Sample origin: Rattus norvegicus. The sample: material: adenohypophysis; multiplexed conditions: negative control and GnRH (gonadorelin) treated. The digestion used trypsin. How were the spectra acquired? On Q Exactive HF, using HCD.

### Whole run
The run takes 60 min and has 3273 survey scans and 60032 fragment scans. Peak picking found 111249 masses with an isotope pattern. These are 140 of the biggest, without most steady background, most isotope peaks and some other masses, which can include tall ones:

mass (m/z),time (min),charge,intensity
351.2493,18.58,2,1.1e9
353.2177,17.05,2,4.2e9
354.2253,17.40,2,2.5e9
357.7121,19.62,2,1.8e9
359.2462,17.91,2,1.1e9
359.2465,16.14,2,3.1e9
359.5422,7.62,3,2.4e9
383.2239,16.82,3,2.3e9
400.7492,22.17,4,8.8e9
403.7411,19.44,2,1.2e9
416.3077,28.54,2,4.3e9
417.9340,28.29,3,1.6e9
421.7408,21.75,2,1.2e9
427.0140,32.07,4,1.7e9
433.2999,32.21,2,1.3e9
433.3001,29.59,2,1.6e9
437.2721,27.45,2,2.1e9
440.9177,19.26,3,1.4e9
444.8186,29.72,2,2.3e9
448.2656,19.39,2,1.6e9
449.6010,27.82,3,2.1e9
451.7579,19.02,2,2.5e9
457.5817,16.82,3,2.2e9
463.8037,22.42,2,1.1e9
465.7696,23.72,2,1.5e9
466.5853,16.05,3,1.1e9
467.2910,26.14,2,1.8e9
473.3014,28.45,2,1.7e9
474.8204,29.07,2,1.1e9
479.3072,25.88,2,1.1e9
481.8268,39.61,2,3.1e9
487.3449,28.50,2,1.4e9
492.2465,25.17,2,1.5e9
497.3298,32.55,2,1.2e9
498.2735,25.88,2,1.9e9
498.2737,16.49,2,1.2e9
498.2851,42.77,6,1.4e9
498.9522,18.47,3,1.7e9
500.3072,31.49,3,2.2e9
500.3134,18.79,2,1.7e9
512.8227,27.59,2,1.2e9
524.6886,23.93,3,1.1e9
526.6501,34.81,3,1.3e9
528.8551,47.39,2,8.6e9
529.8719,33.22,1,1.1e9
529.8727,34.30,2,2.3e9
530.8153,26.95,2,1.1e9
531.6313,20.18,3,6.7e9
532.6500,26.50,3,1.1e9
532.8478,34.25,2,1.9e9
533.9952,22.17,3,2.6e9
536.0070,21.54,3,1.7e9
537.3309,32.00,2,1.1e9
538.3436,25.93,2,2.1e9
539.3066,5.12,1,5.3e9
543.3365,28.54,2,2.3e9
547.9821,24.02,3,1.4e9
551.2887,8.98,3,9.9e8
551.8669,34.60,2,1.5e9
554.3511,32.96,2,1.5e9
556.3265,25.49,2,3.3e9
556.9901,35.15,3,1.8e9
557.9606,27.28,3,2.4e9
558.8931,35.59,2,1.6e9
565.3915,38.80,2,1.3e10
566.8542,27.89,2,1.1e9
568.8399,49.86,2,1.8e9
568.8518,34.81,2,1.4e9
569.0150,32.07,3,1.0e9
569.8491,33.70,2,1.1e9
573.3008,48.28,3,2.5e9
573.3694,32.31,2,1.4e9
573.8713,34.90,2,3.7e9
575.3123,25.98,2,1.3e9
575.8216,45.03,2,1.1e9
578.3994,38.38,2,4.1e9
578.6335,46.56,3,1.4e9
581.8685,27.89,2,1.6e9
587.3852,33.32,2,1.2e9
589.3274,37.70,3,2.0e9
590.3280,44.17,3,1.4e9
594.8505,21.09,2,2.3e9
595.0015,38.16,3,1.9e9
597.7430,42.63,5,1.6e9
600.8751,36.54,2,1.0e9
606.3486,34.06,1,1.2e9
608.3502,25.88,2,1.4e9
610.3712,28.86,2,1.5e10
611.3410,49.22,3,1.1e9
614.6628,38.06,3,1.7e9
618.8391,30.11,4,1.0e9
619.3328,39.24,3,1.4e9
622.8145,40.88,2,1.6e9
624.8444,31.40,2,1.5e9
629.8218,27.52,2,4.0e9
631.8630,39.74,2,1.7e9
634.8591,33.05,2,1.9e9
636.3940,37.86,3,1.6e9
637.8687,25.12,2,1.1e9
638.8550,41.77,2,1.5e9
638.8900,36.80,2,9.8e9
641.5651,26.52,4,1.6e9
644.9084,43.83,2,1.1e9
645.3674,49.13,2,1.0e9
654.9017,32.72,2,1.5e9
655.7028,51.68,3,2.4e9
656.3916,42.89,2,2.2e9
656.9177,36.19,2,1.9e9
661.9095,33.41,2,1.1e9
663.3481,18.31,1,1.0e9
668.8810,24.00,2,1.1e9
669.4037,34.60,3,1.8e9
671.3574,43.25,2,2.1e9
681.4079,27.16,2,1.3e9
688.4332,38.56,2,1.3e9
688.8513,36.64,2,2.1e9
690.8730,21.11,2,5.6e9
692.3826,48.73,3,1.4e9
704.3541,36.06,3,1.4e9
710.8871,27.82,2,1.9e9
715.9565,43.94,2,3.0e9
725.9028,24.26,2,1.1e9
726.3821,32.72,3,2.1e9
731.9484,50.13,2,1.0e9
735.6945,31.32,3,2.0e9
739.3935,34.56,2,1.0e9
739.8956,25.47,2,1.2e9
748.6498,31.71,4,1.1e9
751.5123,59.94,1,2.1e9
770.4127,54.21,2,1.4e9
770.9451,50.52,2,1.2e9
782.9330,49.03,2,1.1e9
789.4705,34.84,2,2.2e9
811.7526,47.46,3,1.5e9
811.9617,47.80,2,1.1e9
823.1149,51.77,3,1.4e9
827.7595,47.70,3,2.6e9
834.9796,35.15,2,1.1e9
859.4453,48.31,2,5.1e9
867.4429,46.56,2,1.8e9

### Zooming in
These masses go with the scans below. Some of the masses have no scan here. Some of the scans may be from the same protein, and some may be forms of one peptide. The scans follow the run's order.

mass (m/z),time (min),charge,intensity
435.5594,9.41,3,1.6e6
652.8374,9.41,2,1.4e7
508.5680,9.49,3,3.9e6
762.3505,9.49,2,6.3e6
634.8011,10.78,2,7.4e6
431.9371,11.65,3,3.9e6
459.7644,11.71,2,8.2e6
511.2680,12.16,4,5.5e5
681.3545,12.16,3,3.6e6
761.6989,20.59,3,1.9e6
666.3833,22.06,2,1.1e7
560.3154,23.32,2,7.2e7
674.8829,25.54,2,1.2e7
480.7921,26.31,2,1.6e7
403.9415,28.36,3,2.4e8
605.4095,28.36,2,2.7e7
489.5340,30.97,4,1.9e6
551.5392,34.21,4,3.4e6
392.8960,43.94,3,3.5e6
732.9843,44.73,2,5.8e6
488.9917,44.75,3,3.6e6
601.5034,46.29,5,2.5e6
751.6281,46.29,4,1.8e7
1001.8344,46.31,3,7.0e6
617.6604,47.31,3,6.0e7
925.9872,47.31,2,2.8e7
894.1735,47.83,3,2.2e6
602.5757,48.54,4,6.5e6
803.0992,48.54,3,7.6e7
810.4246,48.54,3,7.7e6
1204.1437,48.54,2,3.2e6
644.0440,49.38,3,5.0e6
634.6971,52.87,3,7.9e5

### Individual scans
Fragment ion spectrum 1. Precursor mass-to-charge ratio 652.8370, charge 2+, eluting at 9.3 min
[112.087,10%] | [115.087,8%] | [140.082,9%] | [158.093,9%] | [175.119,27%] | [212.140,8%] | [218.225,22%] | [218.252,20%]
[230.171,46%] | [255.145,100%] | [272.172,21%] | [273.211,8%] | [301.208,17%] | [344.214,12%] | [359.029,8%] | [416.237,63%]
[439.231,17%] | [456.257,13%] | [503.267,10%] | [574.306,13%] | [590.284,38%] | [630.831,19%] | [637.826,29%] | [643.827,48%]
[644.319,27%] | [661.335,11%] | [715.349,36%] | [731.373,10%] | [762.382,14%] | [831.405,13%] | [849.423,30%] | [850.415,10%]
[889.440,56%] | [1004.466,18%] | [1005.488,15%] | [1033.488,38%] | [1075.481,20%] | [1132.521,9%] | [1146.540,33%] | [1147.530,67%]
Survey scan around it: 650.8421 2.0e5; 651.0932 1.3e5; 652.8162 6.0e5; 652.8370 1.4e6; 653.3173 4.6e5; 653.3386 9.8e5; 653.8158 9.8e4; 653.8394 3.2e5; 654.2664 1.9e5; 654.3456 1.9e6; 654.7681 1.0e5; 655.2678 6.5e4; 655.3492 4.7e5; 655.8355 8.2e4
Interpretation: (tmt)-ADSASTSPSPR (0.99)
Matched peaks: 112.087 [immonium R-NH3], 158.093 [y1-NH3], 175.119 [y1], 230.171 [intact tag], 255.145 [y2-NH3], 272.172 [y2], 273.211 [a1], 301.208 [b1], 416.237 [b2], 439.231 [y4-NH3], 456.257 [y4], 503.267 [b3], 574.306 [b4], 643.827 [precursor-H2O^2], 644.319 [precursor-NH3^2], 661.335 [b5], 731.373 [y7], 762.382 [b6], 831.405 [b7-H2O], 849.423 [b7], 889.440 [y9], 1004.466 [y10]

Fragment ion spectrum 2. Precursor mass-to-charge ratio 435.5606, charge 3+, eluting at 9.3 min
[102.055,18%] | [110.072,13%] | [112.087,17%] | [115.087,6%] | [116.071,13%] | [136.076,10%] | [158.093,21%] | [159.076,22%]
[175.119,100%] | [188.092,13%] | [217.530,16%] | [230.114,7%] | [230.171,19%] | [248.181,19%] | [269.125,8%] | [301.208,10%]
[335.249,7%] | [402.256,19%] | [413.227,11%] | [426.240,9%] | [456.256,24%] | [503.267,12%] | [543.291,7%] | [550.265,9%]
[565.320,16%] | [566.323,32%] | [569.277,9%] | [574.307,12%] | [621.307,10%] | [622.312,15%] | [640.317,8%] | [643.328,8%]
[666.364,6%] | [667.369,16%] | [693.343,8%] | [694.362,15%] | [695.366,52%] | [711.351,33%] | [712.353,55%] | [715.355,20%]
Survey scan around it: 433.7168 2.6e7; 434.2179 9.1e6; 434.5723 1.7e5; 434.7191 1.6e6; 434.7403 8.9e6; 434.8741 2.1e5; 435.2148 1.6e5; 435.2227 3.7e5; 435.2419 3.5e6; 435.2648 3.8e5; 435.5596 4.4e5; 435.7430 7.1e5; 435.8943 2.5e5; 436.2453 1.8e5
Same neutral mass as scan 1, in a different charge state and at about the same time. Shared peaks include scan 1's b1, b3, b4, y1 and y4.
Interpretation: (tmt)-ADSASTSPSPR (0.99)
Matched peaks: 112.087 [immonium R-NH3], 158.093 [y1-NH3], 175.119 [y1], 230.171 [intact tag], 301.208 [b1], 456.256 [y4], 503.267 [b3], 543.291 [y5], 574.307 [b4], 643.328 [b5-H2O]

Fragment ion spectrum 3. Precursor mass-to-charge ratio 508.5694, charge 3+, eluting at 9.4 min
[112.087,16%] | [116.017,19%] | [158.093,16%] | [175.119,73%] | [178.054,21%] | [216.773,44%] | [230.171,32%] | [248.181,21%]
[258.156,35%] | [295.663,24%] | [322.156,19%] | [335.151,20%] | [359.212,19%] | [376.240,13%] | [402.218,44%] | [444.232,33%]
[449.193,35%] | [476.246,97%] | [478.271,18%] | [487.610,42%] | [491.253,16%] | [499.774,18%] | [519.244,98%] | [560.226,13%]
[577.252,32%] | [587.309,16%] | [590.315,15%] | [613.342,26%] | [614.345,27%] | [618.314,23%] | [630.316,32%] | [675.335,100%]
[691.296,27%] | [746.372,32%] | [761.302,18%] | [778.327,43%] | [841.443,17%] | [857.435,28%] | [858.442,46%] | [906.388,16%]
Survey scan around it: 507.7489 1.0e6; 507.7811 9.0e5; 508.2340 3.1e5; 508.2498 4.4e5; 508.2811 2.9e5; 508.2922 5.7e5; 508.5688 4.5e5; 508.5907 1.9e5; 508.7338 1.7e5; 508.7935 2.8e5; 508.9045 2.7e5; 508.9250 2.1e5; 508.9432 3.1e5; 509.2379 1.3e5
Interpretation: (tmt)-EC(cam)VGASNQNC(cam)R (0.99)
Matched peaks: 112.087 [immonium R-NH3], 158.093 [y1-NH3], 175.119 [y1], 230.171 [intact tag], 335.151 [y2], 359.212 [b1], 449.193 [y3], 491.253 [a2], 519.244 [b2], 560.226 [y4-NH3], 577.252 [y4], 590.315 [a3], 618.314 [b3], 675.335 [b4], 691.296 [y5], 746.372 [b5], 761.302 [y6-NH3], 778.327 [y6], 906.388 [y8]

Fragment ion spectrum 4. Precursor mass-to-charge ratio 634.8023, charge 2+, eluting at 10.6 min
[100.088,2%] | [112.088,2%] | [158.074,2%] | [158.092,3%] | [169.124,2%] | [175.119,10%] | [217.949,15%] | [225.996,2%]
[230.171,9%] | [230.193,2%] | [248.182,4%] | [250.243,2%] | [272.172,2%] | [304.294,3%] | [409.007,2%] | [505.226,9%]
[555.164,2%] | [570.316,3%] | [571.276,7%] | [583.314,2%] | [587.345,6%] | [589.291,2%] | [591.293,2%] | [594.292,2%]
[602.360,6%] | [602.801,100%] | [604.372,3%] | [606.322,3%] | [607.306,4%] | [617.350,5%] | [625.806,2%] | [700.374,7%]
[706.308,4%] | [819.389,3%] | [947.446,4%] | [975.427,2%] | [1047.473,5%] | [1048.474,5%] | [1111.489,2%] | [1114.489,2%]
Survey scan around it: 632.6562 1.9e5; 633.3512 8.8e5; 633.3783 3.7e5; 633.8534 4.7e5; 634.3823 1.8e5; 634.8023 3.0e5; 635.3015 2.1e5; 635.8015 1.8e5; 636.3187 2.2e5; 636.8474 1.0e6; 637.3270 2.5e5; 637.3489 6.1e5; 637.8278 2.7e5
Interpretation: (tmt)-C(cam)DSNLQM(ox)R (0.90)
Matched peaks: 112.088 [immonium R-NH3], 158.092 [y1-NH3], 175.119 [y1], 230.171 [intact tag], 505.226 [b2], 602.801 [precursor-CH4SO^2], 700.374 [y6-CH4SO], 706.308 [b4], 819.389 [b5], 947.446 [b6]

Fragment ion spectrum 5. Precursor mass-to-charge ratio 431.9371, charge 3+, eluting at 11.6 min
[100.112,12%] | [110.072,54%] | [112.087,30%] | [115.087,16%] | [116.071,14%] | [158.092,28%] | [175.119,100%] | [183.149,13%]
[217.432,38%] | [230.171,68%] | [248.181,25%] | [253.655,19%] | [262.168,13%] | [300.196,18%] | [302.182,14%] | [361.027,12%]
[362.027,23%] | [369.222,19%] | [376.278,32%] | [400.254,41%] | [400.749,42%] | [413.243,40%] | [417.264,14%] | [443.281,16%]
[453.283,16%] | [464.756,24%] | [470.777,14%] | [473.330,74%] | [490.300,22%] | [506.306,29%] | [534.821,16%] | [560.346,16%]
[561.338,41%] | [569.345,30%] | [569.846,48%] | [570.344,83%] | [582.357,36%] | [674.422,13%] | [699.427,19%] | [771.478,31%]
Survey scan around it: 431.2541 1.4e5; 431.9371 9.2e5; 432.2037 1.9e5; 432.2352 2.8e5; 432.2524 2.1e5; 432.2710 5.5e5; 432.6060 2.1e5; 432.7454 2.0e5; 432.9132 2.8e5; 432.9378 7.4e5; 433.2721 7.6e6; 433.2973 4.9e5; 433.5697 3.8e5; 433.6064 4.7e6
Interpretation: (tmt)-HRPLATITR (0.99)
Matched peaks: 110.072 [immonium H], 112.087 [immonium R-NH3], 158.092 [y1-NH3], 175.119 [y1], 230.171 [intact tag], 253.655 [b2-NH3^2], 262.168 [b2^2], 302.182 [b3-NH3^2], 453.283 [b6^2], 490.300 [y4], 506.306 [b2-NH3], 560.346 [b8^2], 561.338 [y5], 674.422 [y6], 771.478 [y7]

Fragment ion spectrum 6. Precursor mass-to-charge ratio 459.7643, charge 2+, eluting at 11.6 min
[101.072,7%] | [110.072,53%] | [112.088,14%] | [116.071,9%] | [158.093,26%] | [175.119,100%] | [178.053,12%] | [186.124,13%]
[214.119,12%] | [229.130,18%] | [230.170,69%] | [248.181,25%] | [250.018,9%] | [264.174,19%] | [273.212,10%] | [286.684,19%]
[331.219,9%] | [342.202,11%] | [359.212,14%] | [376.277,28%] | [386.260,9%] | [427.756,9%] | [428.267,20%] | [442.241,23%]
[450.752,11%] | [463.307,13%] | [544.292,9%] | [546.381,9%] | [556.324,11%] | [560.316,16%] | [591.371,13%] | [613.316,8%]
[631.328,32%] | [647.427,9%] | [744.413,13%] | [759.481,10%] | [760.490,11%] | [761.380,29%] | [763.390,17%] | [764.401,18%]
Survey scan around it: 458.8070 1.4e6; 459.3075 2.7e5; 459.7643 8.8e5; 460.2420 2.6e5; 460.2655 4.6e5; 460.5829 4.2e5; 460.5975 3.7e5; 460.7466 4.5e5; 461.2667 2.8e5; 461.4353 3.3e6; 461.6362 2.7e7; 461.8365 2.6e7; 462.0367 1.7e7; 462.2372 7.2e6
Interpretation: (tmt)-EGAGSLR (0.90)
Matched peaks: 112.088 [immonium R-NH3], 158.093 [y1-NH3], 175.119 [y1], 230.170 [intact tag], 331.219 [a1], 359.212 [b1], 450.752 [precursor-H2O^2], 544.292 [b4], 560.316 [y6], 613.316 [b5-H2O], 631.328 [b5], 744.413 [b6]

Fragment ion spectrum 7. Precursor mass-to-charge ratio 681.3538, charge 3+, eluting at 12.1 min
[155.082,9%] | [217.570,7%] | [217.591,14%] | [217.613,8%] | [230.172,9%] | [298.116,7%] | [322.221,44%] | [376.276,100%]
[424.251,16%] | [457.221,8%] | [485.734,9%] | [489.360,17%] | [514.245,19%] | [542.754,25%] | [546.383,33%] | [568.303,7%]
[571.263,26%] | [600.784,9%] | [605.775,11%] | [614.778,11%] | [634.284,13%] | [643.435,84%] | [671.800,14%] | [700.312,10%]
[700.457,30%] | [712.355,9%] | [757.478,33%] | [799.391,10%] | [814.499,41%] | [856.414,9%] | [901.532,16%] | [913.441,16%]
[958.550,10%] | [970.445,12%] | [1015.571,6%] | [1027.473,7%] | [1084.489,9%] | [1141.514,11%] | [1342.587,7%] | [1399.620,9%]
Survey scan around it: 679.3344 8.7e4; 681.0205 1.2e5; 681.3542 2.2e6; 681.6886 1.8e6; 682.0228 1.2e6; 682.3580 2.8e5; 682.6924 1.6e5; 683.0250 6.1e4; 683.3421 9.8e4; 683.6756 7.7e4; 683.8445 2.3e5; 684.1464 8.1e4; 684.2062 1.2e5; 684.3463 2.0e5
Interpretation: (tmt)-GHSGGSSGGGGGGSGGGPGIK(tmt) (0.99)
Matched peaks: 155.082 [int GP], 230.172 [intact tag], 322.221 [y4^2], 376.276 [y1], 424.251 [b2], 457.221 [b9^2], 485.734 [b10^2], 489.360 [y2], 514.245 [b11^2], 542.754 [b12^2], 546.383 [y3], 568.303 [b4], 571.263 [b13^2], 605.775 [b14-H2O^2], 614.778 [b14^2], 634.284 [b15-H2O^2], 643.435 [y4], 671.800 [b16^2], 700.312 [b17^2], 700.457 [y5], 712.355 [b6], 757.478 [y6], 799.391 [b7], 814.499 [y7], 856.414 [b8], 901.532 [y8], 913.441 [b9], 958.550 [y9], 970.445 [b10], 1015.571 [y10], 1027.473 [b11], 1084.489 [b12], 1141.514 [b13], 1342.587 [b16], 1399.620 [b17]

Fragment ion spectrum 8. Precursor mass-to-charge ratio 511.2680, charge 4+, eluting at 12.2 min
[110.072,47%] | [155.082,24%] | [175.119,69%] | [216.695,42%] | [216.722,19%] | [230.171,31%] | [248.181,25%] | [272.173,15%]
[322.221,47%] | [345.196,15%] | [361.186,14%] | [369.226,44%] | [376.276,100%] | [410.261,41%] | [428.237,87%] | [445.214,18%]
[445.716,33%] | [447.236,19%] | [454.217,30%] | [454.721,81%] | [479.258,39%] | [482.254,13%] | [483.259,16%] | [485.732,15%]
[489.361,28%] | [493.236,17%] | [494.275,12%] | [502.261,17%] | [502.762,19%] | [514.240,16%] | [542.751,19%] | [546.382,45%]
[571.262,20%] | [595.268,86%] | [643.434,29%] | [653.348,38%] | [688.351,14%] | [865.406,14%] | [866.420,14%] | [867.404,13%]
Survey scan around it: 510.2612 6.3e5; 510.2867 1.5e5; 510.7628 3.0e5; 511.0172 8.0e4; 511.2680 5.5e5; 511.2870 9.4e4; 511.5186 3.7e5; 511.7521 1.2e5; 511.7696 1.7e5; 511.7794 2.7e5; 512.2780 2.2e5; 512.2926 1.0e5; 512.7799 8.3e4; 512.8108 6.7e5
The same neutral mass as scan 7, at another charge and at about the same time. Recurring here: that scan's b11^2, b12^2, b13^2, y1, y2, y3, y4 and y4^2.
Interpretation: (tmt)-GHSGGSSGGGGGGSGGGPGIK(tmt) (0.90)
Matched peaks: 110.072 [immonium H], 230.171 [intact tag], 322.221 [y4^2], 376.276 [y1], 485.732 [b10^2], 489.361 [y2], 514.240 [b11^2], 542.751 [b12^2], 546.382 [y3], 571.262 [b13^2], 643.434 [y4]

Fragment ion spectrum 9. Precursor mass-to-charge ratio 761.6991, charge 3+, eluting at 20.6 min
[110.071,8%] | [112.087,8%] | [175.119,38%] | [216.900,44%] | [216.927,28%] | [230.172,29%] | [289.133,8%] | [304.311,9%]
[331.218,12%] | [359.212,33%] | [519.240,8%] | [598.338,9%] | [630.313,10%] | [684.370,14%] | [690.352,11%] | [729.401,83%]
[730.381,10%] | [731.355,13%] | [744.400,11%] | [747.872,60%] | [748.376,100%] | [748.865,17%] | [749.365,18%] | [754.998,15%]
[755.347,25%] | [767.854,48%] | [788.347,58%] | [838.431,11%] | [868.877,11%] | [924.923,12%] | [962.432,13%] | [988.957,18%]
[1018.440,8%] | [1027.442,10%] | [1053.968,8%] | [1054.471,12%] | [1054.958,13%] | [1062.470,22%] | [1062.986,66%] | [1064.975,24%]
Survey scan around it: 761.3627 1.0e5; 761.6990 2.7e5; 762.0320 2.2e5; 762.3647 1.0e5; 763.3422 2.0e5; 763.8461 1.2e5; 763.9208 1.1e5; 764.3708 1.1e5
Interpretation: (tmt)-EC(cam)GPDNK(tmt)C(cam)DSNLQMR selected as M+1 (0.99)
Matched peaks: 112.087 [immonium R-NH3], 175.119 [y1], 230.172 [intact tag], 289.133 [y2-NH3], 331.218 [a1], 359.212 [b1], 519.240 [b2], 731.355 [y6-NH3], 747.872 [y10^2], 748.376 [y6], 755.347 [precursor-H2O^3], 767.854 [b9^2], 788.347 [b5], 924.923 [b12^2], 962.432 [y14^2], 988.957 [b13^2], 1054.471 [b14^2]

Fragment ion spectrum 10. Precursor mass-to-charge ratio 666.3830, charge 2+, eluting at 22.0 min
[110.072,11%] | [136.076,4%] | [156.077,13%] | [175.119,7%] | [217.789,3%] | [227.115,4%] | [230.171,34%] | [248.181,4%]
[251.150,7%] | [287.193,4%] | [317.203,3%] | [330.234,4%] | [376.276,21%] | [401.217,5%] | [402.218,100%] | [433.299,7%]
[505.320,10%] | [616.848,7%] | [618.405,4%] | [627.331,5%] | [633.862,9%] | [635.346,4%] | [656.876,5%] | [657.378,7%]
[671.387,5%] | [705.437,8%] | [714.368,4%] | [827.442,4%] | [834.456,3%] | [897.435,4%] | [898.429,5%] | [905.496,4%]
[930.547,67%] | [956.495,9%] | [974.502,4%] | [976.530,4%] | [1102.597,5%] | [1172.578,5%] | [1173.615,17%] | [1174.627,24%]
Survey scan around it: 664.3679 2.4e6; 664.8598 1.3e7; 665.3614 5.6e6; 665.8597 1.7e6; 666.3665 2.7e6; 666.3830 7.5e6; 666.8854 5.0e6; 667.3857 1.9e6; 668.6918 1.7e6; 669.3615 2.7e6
Interpretation: (tmt)-GDPQSLEK(tmt) (0.99)
Matched peaks: 230.171 [intact tag], 287.193 [b1], 376.276 [y1], 402.218 [b2], 505.320 [y2], 618.405 [y3], 627.331 [b4], 657.378 [precursor-H2O^2], 705.437 [y4], 714.368 [b5], 827.442 [b6], 930.547 [y6], 956.495 [b7]

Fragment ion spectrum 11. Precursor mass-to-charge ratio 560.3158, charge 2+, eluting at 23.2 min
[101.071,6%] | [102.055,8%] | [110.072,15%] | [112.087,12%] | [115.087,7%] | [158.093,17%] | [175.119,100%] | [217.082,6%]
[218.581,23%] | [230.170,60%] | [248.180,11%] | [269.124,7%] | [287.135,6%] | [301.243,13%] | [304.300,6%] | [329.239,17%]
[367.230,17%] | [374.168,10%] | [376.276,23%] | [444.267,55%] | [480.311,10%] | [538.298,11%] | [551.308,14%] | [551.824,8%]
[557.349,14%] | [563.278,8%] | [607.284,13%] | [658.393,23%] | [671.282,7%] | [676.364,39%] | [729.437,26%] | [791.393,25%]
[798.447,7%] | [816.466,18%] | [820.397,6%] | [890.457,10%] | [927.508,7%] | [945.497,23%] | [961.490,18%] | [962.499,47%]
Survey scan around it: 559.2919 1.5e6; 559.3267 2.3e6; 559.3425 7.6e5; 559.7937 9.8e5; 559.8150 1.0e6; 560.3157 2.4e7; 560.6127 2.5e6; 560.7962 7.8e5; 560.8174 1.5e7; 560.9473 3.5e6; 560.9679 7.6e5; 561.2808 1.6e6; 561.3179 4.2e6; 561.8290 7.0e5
Interpretation: (tmt)-VDLTASER (0.99)
Matched peaks: 102.055 [immonium E], 112.087 [immonium R-NH3], 158.093 [y1-NH3], 175.119 [y1], 217.082 [int SE], 230.170 [intact tag], 287.135 [y2-NH3], 301.243 [a1], 329.239 [b1], 374.168 [y3-NH3], 444.267 [b2], 551.308 [precursor-H2O^2], 557.349 [b3], 563.278 [y5], 658.393 [b4], 676.364 [y6], 729.437 [b5], 791.393 [y7], 798.447 [b6-H2O], 816.466 [b6], 927.508 [b7-H2O], 945.497 [b7]

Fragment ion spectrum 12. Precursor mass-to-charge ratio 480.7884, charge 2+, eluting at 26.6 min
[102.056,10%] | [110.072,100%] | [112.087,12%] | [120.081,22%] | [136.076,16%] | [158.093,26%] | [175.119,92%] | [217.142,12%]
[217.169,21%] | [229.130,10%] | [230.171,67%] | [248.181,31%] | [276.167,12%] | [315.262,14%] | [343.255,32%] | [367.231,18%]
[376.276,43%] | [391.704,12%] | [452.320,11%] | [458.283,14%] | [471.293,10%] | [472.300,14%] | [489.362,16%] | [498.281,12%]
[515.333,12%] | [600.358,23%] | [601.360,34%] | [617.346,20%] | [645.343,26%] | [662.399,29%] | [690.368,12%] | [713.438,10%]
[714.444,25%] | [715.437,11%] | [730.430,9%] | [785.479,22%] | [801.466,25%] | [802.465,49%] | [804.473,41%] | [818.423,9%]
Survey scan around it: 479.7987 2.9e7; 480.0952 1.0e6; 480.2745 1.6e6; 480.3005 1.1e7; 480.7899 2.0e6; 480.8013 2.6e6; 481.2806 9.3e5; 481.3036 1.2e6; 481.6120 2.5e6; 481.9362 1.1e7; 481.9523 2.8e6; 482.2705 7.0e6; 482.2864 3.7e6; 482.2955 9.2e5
Interpretation: (tmt)-IDLSGAR (0.70) / (tmt)-LDLSGAR (0.15)
I/L variants: identical fragment masses.
Matched peaks under the best match: 112.087 [immonium R-NH3], 158.093 [y1-NH3], 175.119 [y1], 229.130 [y2-NH3], 230.171 [intact tag], 315.262 [a1], 343.255 [b1], 458.283 [b2]

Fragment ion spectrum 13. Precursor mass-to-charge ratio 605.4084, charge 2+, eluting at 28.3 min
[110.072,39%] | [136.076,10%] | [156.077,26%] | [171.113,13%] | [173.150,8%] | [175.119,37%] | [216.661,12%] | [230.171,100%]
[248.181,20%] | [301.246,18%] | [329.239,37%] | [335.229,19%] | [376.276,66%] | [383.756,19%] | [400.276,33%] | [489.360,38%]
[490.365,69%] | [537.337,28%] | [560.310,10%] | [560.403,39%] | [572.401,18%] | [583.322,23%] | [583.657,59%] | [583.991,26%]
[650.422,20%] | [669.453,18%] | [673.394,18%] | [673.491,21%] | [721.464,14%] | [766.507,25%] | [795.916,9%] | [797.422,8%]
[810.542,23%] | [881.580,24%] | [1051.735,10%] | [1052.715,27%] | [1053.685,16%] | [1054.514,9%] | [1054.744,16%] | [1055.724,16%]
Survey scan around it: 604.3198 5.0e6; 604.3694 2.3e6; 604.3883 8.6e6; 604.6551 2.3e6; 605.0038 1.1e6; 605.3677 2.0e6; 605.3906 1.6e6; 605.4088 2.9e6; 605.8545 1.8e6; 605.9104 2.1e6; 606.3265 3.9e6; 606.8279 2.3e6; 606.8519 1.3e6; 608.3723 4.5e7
Interpretation: (tmt)-VAHLALK(tmt) (0.99)
Matched peaks: 110.072 [immonium H], 230.171 [intact tag], 301.246 [a1], 329.239 [b1], 376.276 [y1], 400.276 [b2], 489.360 [y2], 537.337 [b3], 560.403 [y3], 650.422 [b4], 673.491 [y4], 721.464 [b5], 810.542 [y5], 881.580 [y6]

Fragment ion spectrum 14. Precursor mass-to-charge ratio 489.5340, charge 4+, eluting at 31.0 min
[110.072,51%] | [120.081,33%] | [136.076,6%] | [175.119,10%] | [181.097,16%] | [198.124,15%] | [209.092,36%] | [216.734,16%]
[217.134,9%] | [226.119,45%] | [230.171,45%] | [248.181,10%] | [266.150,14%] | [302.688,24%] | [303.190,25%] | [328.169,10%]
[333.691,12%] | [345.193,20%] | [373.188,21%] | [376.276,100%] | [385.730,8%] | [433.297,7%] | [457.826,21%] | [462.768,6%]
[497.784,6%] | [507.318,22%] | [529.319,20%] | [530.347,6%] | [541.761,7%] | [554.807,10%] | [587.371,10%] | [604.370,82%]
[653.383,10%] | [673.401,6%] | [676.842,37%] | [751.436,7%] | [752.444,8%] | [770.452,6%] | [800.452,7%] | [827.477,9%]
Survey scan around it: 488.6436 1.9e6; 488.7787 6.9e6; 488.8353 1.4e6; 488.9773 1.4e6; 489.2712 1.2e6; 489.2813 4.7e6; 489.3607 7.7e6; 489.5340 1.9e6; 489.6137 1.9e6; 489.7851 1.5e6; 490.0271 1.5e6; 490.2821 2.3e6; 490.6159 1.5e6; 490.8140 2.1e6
Interpretation: (tmt)-DK(tmt)YENEDLIK(tmt) selected as M+1 (0.99)
Matched peaks: 136.076 [immonium Y], 230.171 [intact tag], 376.276 [y1], 497.784 [b4^2], 554.807 [b5^2], 676.842 [b7^2]

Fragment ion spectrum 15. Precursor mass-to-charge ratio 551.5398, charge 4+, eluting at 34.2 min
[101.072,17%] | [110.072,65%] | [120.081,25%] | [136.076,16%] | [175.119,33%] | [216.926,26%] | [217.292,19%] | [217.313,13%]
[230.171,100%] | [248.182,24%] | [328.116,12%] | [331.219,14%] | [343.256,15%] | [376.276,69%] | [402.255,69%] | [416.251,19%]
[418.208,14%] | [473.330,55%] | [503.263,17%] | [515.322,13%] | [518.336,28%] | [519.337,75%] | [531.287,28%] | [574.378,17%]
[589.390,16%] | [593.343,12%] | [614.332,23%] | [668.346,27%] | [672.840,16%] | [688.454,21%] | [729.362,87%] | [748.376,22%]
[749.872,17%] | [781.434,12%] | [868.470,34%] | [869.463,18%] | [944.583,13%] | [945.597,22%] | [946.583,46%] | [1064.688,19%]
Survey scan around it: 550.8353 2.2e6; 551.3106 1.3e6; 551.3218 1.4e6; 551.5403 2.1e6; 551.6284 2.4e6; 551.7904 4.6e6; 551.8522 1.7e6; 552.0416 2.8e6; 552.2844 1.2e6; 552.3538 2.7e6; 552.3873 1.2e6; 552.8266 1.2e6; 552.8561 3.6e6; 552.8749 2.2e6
Interpretation: (tmt)-TAPDDLQDLHSLHLQDR (0.99)
Matched peaks: 101.072 [immonium Q], 110.072 [immonium H], 175.119 [y1], 230.171 [intact tag], 328.116 [int PDD], 331.219 [b1], 402.255 [b2], 418.208 [y3], 503.263 [y8^2], 531.287 [y4], 614.332 [b4], 668.346 [y5], 672.840 [y11-NH3^2], 729.362 [b5], 781.434 [y6], 868.470 [y7]

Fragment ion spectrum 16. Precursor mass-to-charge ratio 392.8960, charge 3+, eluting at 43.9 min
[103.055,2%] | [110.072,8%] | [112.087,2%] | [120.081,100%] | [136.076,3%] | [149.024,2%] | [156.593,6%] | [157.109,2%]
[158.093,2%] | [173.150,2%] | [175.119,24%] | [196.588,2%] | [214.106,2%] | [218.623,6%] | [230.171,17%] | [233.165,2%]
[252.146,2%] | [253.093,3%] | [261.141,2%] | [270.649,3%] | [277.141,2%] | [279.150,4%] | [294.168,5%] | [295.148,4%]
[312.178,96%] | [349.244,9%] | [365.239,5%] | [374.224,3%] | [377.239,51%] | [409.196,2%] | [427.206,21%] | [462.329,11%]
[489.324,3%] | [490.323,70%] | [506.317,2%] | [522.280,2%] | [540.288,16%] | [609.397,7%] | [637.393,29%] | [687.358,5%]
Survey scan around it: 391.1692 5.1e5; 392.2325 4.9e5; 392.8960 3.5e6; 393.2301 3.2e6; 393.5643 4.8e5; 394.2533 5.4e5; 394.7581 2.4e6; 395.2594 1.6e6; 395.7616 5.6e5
Interpretation: (tmt)-FLFLDHR (0.99)
Matched peaks: 110.072 [immonium H], 112.087 [immonium R-NH3], 120.081 [immonium F], 156.593 [y2^2], 157.109 [y1-H2O], 158.093 [y1-NH3], 175.119 [y1], 214.106 [y3^2], 230.171 [intact tag], 253.093 [int DH], 270.649 [y4^2], 294.168 [y2-H2O], 295.148 [y2-NH3], 312.178 [y2], 349.244 [a1], 377.239 [b1], 409.196 [y3-H2O], 427.206 [y3], 462.329 [a2], 490.323 [b2], 522.280 [y4-H2O], 540.288 [y4], 609.397 [a3], 637.393 [b3], 687.358 [y5]

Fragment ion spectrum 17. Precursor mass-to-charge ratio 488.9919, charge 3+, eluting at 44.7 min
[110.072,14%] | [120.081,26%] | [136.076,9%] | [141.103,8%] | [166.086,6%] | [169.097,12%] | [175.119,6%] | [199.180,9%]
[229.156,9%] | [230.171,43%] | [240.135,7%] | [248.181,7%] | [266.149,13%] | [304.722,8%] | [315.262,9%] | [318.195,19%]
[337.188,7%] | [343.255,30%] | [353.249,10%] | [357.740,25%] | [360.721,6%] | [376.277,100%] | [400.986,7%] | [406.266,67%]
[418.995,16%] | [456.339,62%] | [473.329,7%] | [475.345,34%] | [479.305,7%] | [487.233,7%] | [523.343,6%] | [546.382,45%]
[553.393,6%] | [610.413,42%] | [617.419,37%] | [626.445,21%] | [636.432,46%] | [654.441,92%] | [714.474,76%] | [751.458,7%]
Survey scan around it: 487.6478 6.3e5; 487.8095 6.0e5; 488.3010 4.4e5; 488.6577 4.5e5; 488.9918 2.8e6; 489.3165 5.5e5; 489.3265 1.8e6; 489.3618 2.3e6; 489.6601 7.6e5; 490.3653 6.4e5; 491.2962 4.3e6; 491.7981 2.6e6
Interpretation: (tmt)-ILPTPPAAVK(tmt) (0.99)
Matched peaks: 141.103 [int PA-CO], 169.097 [int PA], 230.171 [intact tag], 240.135 [int PAA], 266.149 [int PPA], 315.262 [a1], 337.188 [int PPAA], 343.255 [b1], 357.740 [y5^2], 376.277 [y1], 406.266 [y6^2], 456.339 [b2], 475.345 [y2], 546.382 [y3], 553.393 [b3], 617.419 [y4], 626.445 [a4], 636.432 [b4-H2O], 654.441 [b4], 714.474 [y5]

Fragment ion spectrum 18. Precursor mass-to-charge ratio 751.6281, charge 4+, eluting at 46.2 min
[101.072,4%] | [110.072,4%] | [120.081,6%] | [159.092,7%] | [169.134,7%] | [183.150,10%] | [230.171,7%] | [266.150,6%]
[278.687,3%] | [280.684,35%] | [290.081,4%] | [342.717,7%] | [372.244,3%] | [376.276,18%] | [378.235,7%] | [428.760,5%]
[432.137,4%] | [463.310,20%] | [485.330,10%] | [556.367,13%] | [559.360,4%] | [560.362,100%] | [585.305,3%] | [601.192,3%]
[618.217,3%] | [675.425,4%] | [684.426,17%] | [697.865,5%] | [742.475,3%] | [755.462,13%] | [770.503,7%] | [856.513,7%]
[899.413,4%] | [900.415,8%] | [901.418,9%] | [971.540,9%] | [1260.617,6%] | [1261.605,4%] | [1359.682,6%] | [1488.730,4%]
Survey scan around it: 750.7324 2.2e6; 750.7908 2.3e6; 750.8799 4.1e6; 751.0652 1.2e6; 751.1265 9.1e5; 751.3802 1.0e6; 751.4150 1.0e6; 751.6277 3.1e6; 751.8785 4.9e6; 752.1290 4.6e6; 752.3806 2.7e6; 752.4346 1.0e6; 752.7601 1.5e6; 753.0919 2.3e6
Interpretation: (tmt)-AALAQATDC(cam)EVEQWNSDDPIPSK(tmt) (0.99)
Matched peaks: 101.072 [immonium Q], 159.092 [immonium W], 230.171 [intact tag], 280.684 [y3^2], 290.081 [int C(cam)E], 372.244 [b2], 376.276 [y1], 432.137 [int NSDD], 463.310 [y2], 485.330 [b3], 556.367 [b4], 560.362 [y3], 684.426 [b5], 755.462 [b6], 770.503 [y5], 856.513 [b7], 971.540 [b8], 1260.617 [b10], 1359.682 [b11], 1488.730 [b12]

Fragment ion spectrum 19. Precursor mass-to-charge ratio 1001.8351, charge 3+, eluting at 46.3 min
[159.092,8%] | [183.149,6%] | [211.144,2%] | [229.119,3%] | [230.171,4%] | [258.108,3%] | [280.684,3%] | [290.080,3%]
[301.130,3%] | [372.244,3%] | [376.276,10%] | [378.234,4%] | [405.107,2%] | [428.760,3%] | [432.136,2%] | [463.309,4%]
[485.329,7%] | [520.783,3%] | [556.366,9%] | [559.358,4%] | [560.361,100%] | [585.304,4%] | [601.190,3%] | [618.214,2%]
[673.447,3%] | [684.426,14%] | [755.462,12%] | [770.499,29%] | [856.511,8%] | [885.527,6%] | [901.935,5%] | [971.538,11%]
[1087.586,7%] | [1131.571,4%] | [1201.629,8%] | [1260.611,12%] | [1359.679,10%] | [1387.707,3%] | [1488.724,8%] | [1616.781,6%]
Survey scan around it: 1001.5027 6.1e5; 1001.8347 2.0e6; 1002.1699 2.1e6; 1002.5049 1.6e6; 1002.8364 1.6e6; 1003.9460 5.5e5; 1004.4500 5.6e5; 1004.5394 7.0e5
The same neutral mass as scan 18, at another charge and at about the same time. The peaks in common include scan 18's b10, b11, b12, y1, y2, y3, y3^2 and y5.
Interpretation: (tmt)-AALAQATDC(cam)EVEQWNSDDPIPSK(tmt) (0.99)
Matched peaks: 159.092 [immonium W], 183.149 [int PI-CO], 211.144 [int PI], 229.119 [int EV], 230.171 [intact tag], 258.108 [int EQ], 280.684 [y3^2], 290.080 [int C(cam)E], 301.130 [int WN], 372.244 [b2], 376.276 [y1], 405.107 [int DC(cam)E], 432.136 [int NSDD], 463.309 [y2], 485.329 [b3], 556.366 [b4], 560.361 [y3], 673.447 [y4], 684.426 [b5], 755.462 [b6], 770.499 [y5], 856.511 [b7], 885.527 [y6], 971.538 [b8], 1087.586 [y8], 1131.571 [b9], 1201.629 [y9], 1260.611 [b10], 1359.679 [b11], 1387.707 [y10], 1488.724 [b12], 1616.781 [b13]

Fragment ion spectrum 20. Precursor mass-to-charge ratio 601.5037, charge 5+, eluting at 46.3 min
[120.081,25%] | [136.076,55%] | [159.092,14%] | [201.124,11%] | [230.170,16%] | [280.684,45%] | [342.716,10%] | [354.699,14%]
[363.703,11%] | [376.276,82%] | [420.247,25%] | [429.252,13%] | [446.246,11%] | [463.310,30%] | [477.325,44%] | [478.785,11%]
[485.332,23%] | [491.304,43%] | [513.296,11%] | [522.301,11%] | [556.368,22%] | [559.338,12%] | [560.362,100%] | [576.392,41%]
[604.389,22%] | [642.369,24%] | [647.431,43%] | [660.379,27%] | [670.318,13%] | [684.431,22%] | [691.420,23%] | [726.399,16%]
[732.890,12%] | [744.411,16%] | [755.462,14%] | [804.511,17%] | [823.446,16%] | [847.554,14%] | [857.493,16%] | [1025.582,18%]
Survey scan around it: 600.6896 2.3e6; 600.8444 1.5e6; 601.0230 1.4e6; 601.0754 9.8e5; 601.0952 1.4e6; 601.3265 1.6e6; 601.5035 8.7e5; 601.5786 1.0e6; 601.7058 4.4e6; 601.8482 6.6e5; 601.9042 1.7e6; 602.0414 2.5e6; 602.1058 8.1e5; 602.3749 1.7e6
The same neutral mass as scan 18, at another charge and at about the same time. The peaks in common include scan 18's b3, b4, b5, b6, y1, y2, y3 and y3^2.
Interpretation: (tmt)-AALAQATDC(cam)EVEQWNSDDPIPSK(tmt) (0.90)
Matched peaks: 159.092 [immonium W], 230.170 [intact tag], 280.684 [y3^2], 376.276 [y1], 463.310 [y2], 485.332 [b3], 556.368 [b4], 560.362 [y3], 684.431 [b5], 755.462 [b6]

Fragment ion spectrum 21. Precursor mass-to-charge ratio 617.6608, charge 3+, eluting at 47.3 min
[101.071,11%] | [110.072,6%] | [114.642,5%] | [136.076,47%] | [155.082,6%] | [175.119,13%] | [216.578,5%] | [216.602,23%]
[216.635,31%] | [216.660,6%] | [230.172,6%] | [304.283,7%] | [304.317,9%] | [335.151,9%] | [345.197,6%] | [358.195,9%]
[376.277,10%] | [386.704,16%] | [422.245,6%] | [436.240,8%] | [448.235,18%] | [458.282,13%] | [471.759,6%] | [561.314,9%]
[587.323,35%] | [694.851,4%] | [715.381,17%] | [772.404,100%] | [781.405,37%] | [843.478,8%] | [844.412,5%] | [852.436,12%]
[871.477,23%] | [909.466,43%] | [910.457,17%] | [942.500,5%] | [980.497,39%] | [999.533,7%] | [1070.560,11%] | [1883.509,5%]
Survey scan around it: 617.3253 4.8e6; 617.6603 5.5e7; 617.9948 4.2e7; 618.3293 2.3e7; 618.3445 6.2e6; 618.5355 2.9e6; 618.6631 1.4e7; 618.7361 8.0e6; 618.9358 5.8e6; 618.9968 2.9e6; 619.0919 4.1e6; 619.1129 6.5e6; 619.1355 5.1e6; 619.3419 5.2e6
Interpretation: (tmt)-DLEQGVAGAYGLLC(cam)R (0.99)
Matched peaks: 101.071 [immonium Q], 136.076 [immonium Y], 175.119 [y1], 230.172 [intact tag], 335.151 [y2], 345.197 [b1], 448.235 [y3], 458.282 [b2], 561.314 [y4], 587.323 [b3], 715.381 [b4], 772.404 [b5], 781.405 [y6], 843.478 [a6], 852.436 [y7], 871.477 [b6], 909.466 [y8], 942.500 [b7], 980.497 [y9], 999.533 [b8], 1070.560 [b9]

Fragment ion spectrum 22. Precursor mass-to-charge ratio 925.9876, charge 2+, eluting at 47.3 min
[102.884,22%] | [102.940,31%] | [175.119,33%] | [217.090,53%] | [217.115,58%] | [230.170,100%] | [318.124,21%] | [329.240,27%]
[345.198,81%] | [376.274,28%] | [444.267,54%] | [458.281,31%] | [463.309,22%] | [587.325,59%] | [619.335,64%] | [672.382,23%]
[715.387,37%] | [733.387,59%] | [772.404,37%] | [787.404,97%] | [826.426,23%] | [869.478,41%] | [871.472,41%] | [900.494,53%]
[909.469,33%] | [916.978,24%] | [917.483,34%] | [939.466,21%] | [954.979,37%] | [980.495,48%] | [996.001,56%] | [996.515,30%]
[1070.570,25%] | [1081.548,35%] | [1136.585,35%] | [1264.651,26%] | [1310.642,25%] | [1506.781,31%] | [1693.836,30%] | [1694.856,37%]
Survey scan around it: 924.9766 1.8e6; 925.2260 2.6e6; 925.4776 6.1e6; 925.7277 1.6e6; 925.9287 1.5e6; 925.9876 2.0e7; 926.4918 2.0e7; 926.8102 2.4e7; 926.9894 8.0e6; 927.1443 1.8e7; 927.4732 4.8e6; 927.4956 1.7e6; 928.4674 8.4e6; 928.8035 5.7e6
The same neutral mass as scan 21, in a different charge state and at about the same time. Shared peaks include scan 21's b3, b4, b5, b6, b9, y1, y8 and y9.
Interpretation: (tmt)-DLEQGVAGAYGLLC(cam)R (0.99)
Matched peaks: 175.119 [y1], 230.170 [intact tag], 318.124 [y2-NH3], 345.198 [b1], 458.281 [b2], 587.325 [b3], 715.387 [b4], 772.404 [b5], 871.472 [b6], 909.469 [y8], 916.978 [precursor-H2O^2], 917.483 [precursor-NH3^2], 980.495 [y9], 1070.570 [b9], 1136.585 [y11], 1264.651 [y12], 1506.781 [y14]

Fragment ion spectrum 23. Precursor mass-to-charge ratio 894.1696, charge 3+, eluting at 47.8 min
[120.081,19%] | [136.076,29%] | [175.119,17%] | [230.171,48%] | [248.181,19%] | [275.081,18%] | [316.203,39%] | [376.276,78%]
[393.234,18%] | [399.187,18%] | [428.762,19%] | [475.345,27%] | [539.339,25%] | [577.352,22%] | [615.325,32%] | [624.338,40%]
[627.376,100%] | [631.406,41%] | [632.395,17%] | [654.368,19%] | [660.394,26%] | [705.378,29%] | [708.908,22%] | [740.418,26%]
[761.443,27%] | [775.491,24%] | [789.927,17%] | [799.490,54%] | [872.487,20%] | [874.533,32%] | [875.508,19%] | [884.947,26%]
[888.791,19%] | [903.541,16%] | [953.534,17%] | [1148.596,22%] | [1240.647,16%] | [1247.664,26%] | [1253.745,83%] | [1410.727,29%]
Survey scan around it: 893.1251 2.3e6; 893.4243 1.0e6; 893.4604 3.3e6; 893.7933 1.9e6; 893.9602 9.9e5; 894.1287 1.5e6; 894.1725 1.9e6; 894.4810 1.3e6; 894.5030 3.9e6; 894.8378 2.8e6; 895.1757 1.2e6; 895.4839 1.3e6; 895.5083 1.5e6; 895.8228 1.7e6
Interpretation: unidentified

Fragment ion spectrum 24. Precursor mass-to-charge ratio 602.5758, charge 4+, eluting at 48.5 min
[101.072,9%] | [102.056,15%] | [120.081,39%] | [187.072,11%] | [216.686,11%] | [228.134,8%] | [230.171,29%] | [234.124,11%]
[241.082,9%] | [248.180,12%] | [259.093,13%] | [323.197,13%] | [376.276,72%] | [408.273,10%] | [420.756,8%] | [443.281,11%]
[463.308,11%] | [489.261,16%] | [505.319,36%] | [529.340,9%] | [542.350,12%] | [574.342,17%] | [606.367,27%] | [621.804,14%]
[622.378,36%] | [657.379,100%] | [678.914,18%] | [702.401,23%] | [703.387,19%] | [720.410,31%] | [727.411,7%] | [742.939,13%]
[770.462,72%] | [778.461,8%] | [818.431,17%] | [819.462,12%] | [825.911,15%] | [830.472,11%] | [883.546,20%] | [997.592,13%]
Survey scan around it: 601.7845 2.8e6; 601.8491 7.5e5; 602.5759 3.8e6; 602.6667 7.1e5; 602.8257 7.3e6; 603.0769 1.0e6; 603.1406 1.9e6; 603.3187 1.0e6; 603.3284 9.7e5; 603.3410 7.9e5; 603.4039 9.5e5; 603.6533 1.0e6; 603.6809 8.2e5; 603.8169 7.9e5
Interpretation: (tmt)-VNVDIINFGEEEVNTEK(tmt) (0.99)
Matched peaks: 102.056 [immonium E], 120.081 [immonium F], 187.072 [int GE], 228.134 [int IN], 230.171 [intact tag], 241.082 [int EE-H2O], 259.093 [int EE], 376.276 [y1], 443.281 [b2], 505.319 [y2], 542.350 [b3], 606.367 [y3], 657.379 [b4], 702.401 [y4-H2O], 703.387 [y4-NH3], 720.410 [y4], 770.462 [b5], 883.546 [b6], 997.592 [b7]

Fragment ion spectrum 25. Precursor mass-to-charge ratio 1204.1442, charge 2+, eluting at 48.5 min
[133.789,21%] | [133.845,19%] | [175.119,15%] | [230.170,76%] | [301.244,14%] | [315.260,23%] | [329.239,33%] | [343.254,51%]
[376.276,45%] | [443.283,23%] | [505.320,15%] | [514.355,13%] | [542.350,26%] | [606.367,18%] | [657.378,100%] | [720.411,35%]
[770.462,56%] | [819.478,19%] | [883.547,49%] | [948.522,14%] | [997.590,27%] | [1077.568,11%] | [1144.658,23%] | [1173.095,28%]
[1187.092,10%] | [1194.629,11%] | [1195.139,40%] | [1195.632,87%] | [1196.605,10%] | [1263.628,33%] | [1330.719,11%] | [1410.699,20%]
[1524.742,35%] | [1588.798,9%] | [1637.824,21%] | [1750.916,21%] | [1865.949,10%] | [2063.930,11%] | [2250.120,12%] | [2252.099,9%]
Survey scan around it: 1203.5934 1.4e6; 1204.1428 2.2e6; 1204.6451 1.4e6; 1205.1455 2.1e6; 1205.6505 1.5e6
Same neutral mass as scan 24, at another charge and at about the same time. Shared peaks include scan 24's b4, b5, b6, b7, y1, y2, y3 and y4.
Interpretation: (tmt)-VNVDIINFGEEEVNTEK(tmt) (0.99)
Matched peaks: 230.170 [intact tag], 301.244 [a1], 329.239 [b1], 376.276 [y1], 443.283 [b2], 505.320 [y2], 514.355 [a3], 542.350 [b3], 606.367 [y3], 657.378 [b4], 720.411 [y4], 770.462 [b5], 819.478 [y5], 883.547 [b6], 948.522 [y6], 997.590 [b7], 1077.568 [y7], 1144.658 [b8], 1195.139 [precursor-H2O^2], 1195.632 [precursor-NH3^2], 1263.628 [y9], 1330.719 [b10], 1410.699 [y10], 1524.742 [y11], 1588.798 [b12], 1637.824 [y12], 1750.916 [y13], 1865.949 [y14]

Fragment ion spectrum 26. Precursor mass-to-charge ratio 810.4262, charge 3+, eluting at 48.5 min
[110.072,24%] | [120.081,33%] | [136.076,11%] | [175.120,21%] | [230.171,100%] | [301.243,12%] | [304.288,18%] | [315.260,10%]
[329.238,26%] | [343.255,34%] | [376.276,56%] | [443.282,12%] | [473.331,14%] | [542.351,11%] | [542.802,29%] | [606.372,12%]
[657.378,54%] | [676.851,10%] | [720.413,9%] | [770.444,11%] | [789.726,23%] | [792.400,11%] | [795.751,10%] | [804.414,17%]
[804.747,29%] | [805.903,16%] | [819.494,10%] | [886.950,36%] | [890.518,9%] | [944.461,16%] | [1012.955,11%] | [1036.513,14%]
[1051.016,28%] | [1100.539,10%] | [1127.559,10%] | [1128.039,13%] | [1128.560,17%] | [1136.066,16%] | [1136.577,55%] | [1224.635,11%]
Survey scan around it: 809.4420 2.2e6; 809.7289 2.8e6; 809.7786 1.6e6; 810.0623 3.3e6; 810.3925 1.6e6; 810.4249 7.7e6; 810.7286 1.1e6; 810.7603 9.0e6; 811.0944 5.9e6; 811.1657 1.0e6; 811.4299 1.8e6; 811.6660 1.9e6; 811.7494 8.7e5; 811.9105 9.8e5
Against scan 24, this peptide measures about 21.98 Da heavier. Shared peaks include scan 24's b2, b3, b4, y1, y3 and y4.
Interpretation: (tmt)-VNVDIINFGEEEVNTEK(tmt) + a sodium ion in place of a proton (+21.982 Da) (site open) (0.90)
Matched peaks: 120.081 [immonium F], 230.171 [intact tag], 301.243 [a1], 329.238 [b1], 376.276 [y1], 443.282 [b2], 542.351 [b3], 606.372 [y3], 657.378 [b4], 720.413 [y4], 804.414 [precursor-H2O^3], 804.747 [precursor-NH3^3], 886.950 [y13^2], 944.461 [y14^2], 1051.016 [y16^2]

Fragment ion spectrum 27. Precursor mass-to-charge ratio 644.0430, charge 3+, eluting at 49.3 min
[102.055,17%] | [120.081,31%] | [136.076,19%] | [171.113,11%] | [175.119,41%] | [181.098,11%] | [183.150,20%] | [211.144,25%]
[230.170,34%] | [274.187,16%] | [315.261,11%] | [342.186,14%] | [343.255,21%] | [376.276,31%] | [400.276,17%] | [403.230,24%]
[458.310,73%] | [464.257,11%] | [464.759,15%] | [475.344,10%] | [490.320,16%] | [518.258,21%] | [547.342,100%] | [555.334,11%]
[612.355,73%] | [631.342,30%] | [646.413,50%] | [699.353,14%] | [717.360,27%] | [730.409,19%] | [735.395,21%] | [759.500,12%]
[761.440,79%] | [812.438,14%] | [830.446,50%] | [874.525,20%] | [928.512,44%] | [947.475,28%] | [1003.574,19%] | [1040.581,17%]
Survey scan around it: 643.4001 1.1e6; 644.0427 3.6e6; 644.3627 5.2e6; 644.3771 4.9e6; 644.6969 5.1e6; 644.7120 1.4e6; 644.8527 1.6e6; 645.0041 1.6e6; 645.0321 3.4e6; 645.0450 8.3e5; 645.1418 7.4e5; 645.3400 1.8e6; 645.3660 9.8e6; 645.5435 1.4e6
Interpretation: (tmt)-GDVESIPIMLVGNK(tmt) (0.90) / (tmt)-GSVEDIPIMLVGNK(tmt) (0.10)
Different peptides fit this precursor.
Matched peaks under the best match: 102.055 [immonium E], 230.170 [intact tag], 342.186 [int PIM], 376.276 [y1], 490.320 [y2], 547.342 [y3], 646.413 [y4], 699.353 [b5-H2O], 717.360 [b5], 759.500 [y5], 812.438 [b6-H2O], 830.446 [b6], 1040.581 [b8]
Looks chimeric with: (tmt)-AVFVDLEPTVIDEVR [z=3] - 175.119 [y1], 274.187 [y2], 400.276 [b2], 403.230 [y3], 518.258 [y4], 631.342 [y5], 730.409 [y6], 761.440 [b5], 874.525 [b6], 928.512 [y8], 1003.574 [b7]

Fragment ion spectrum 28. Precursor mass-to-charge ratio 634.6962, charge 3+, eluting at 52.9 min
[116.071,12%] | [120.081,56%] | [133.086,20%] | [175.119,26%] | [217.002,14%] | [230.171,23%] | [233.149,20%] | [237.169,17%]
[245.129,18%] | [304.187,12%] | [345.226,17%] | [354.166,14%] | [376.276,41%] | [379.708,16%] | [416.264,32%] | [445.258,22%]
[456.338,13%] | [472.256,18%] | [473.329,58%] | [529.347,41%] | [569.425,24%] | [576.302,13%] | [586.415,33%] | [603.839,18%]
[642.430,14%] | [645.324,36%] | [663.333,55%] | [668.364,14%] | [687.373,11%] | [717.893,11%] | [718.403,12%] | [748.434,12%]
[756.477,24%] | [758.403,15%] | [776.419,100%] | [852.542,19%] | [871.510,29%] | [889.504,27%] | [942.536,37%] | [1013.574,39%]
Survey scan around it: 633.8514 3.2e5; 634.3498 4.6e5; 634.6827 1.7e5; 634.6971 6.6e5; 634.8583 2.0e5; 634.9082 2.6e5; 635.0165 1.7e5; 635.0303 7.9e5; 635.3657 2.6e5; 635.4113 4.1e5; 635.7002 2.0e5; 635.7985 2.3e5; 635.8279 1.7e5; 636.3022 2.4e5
Interpretation: (tmt)-NTMSLLAAN(deam)NLLAGLR (0.95)
Matched peaks: 175.119 [y1], 230.171 [intact tag], 345.226 [y3], 416.264 [y4], 445.258 [b2], 529.347 [y5], 576.302 [b3], 642.430 [y6], 645.324 [b4-H2O], 663.333 [b4], 756.477 [y7], 758.403 [b5-H2O], 776.419 [b5], 871.510 [y8], 889.504 [b6], 942.536 [y9], 1013.574 [y10]

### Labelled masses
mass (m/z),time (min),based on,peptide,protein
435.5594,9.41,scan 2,(tmt)-ADSASTSPSPR,Gprin1
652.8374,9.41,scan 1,(tmt)-ADSASTSPSPR,Gprin1
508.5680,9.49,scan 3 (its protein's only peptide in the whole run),(tmt)-EC(cam)VGASNQNC(cam)R,Slc33a1 (rests on one peptide)
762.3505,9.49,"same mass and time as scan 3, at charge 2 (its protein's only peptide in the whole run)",(tmt)-EC(cam)VGASNQNC(cam)R,Slc33a1 (rests on one peptide)
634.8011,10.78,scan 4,(tmt)-C(cam)DSNLQM(ox)R,Itga3
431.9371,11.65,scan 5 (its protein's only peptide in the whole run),(tmt)-HRPLATITR,Grifin (rests on one peptide)
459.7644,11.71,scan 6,(tmt)-EGAGSLR,Gprin1
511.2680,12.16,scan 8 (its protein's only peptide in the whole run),(tmt)-GHSGGSSGGGGGGSGGGPGIK(tmt),Fndc3b (rests on one peptide)
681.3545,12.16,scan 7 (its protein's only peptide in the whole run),(tmt)-GHSGGSSGGGGGGSGGGPGIK(tmt),Fndc3b (rests on one peptide)
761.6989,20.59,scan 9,(tmt)-EC(cam)GPDNK(tmt)C(cam)DSNLQMR selected as M+1,Itga3
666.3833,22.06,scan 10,(tmt)-GDPQSLEK(tmt),Gprin1
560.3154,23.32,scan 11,(tmt)-VDLTASER,Gprin1
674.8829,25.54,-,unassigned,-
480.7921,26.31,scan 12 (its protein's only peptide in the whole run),(tmt)-IDLSGAR (I or L uncertain),Gmeb2 (or a close relative) (rests on one peptide)
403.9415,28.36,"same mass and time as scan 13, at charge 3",(tmt)-VAHLALK(tmt),Psmd4
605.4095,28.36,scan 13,(tmt)-VAHLALK(tmt),Psmd4
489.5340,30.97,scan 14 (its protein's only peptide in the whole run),(tmt)-DK(tmt)YENEDLIK(tmt) selected as M+1,Ccdc25 (rests on one peptide)
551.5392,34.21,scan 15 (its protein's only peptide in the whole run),(tmt)-TAPDDLQDLHSLHLQDR,Capn5 (rests on one peptide)
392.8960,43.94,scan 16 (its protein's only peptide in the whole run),(tmt)-FLFLDHR,Clock (rests on one peptide)
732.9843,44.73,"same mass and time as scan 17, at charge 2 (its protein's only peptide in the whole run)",(tmt)-ILPTPPAAVK(tmt),Ppip5k2 (rests on one peptide)
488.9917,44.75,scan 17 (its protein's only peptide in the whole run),(tmt)-ILPTPPAAVK(tmt),Ppip5k2 (rests on one peptide)
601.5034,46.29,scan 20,(tmt)-AALAQATDC(cam)EVEQWNSDDPIPSK(tmt),a variant or close relative of Grhpr
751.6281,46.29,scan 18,(tmt)-AALAQATDC(cam)EVEQWNSDDPIPSK(tmt),a variant or close relative of Grhpr
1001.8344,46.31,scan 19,(tmt)-AALAQATDC(cam)EVEQWNSDDPIPSK(tmt),a variant or close relative of Grhpr
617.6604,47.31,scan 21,(tmt)-DLEQGVAGAYGLLC(cam)R,Grhpr
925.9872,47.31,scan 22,(tmt)-DLEQGVAGAYGLLC(cam)R,Grhpr
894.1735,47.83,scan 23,unassigned,-
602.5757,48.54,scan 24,(tmt)-VNVDIINFGEEEVNTEK(tmt),Psmd4
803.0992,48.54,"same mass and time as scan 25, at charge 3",(tmt)-VNVDIINFGEEEVNTEK(tmt),Psmd4
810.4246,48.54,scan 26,(tmt)-VNVDIINFGEEEVNTEK(tmt) + a sodium ion in place of a proton (+21.982 Da) (site open),Psmd4
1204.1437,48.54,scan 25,(tmt)-VNVDIINFGEEEVNTEK(tmt),Psmd4
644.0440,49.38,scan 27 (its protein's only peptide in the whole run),(tmt)-GDVESIPIMLVGNK(tmt),Diras2 (rests on one peptide)
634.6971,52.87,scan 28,(tmt)-NTMSLLAAN(deam)NLLAGLR,Grhpr

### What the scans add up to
- Scans 1, 2, 6, 10 and 11: 4 peptides of G protein-regulated inducer of neurite outgrowth 1 (Gprin1, A0A8I6AJM0). These scans cover residues 116-122, 446-453, 510-517 and 598-608 of its 914 residues.
- Scans 4 and 9: 2 peptides of Integrin alpha 3 variant B (Itga3, I4DUB5). These scans cover residues 614-628 of its 1067 residues.
- Scans 13, 24, 25 and 26: 2 peptides of 26S proteasome non-ATPase regulatory subunit 4 (Psmd4, A6K2U1). These scans cover residues 92-98 and 136-152 of its 380 residues.
- Scans 18, 19, 20, 21, 22 and 28: 3 peptides of Glyoxylate reductase/hydroxypyruvate reductase (Grhpr, A0A8J8XIM5) or of its close relatives.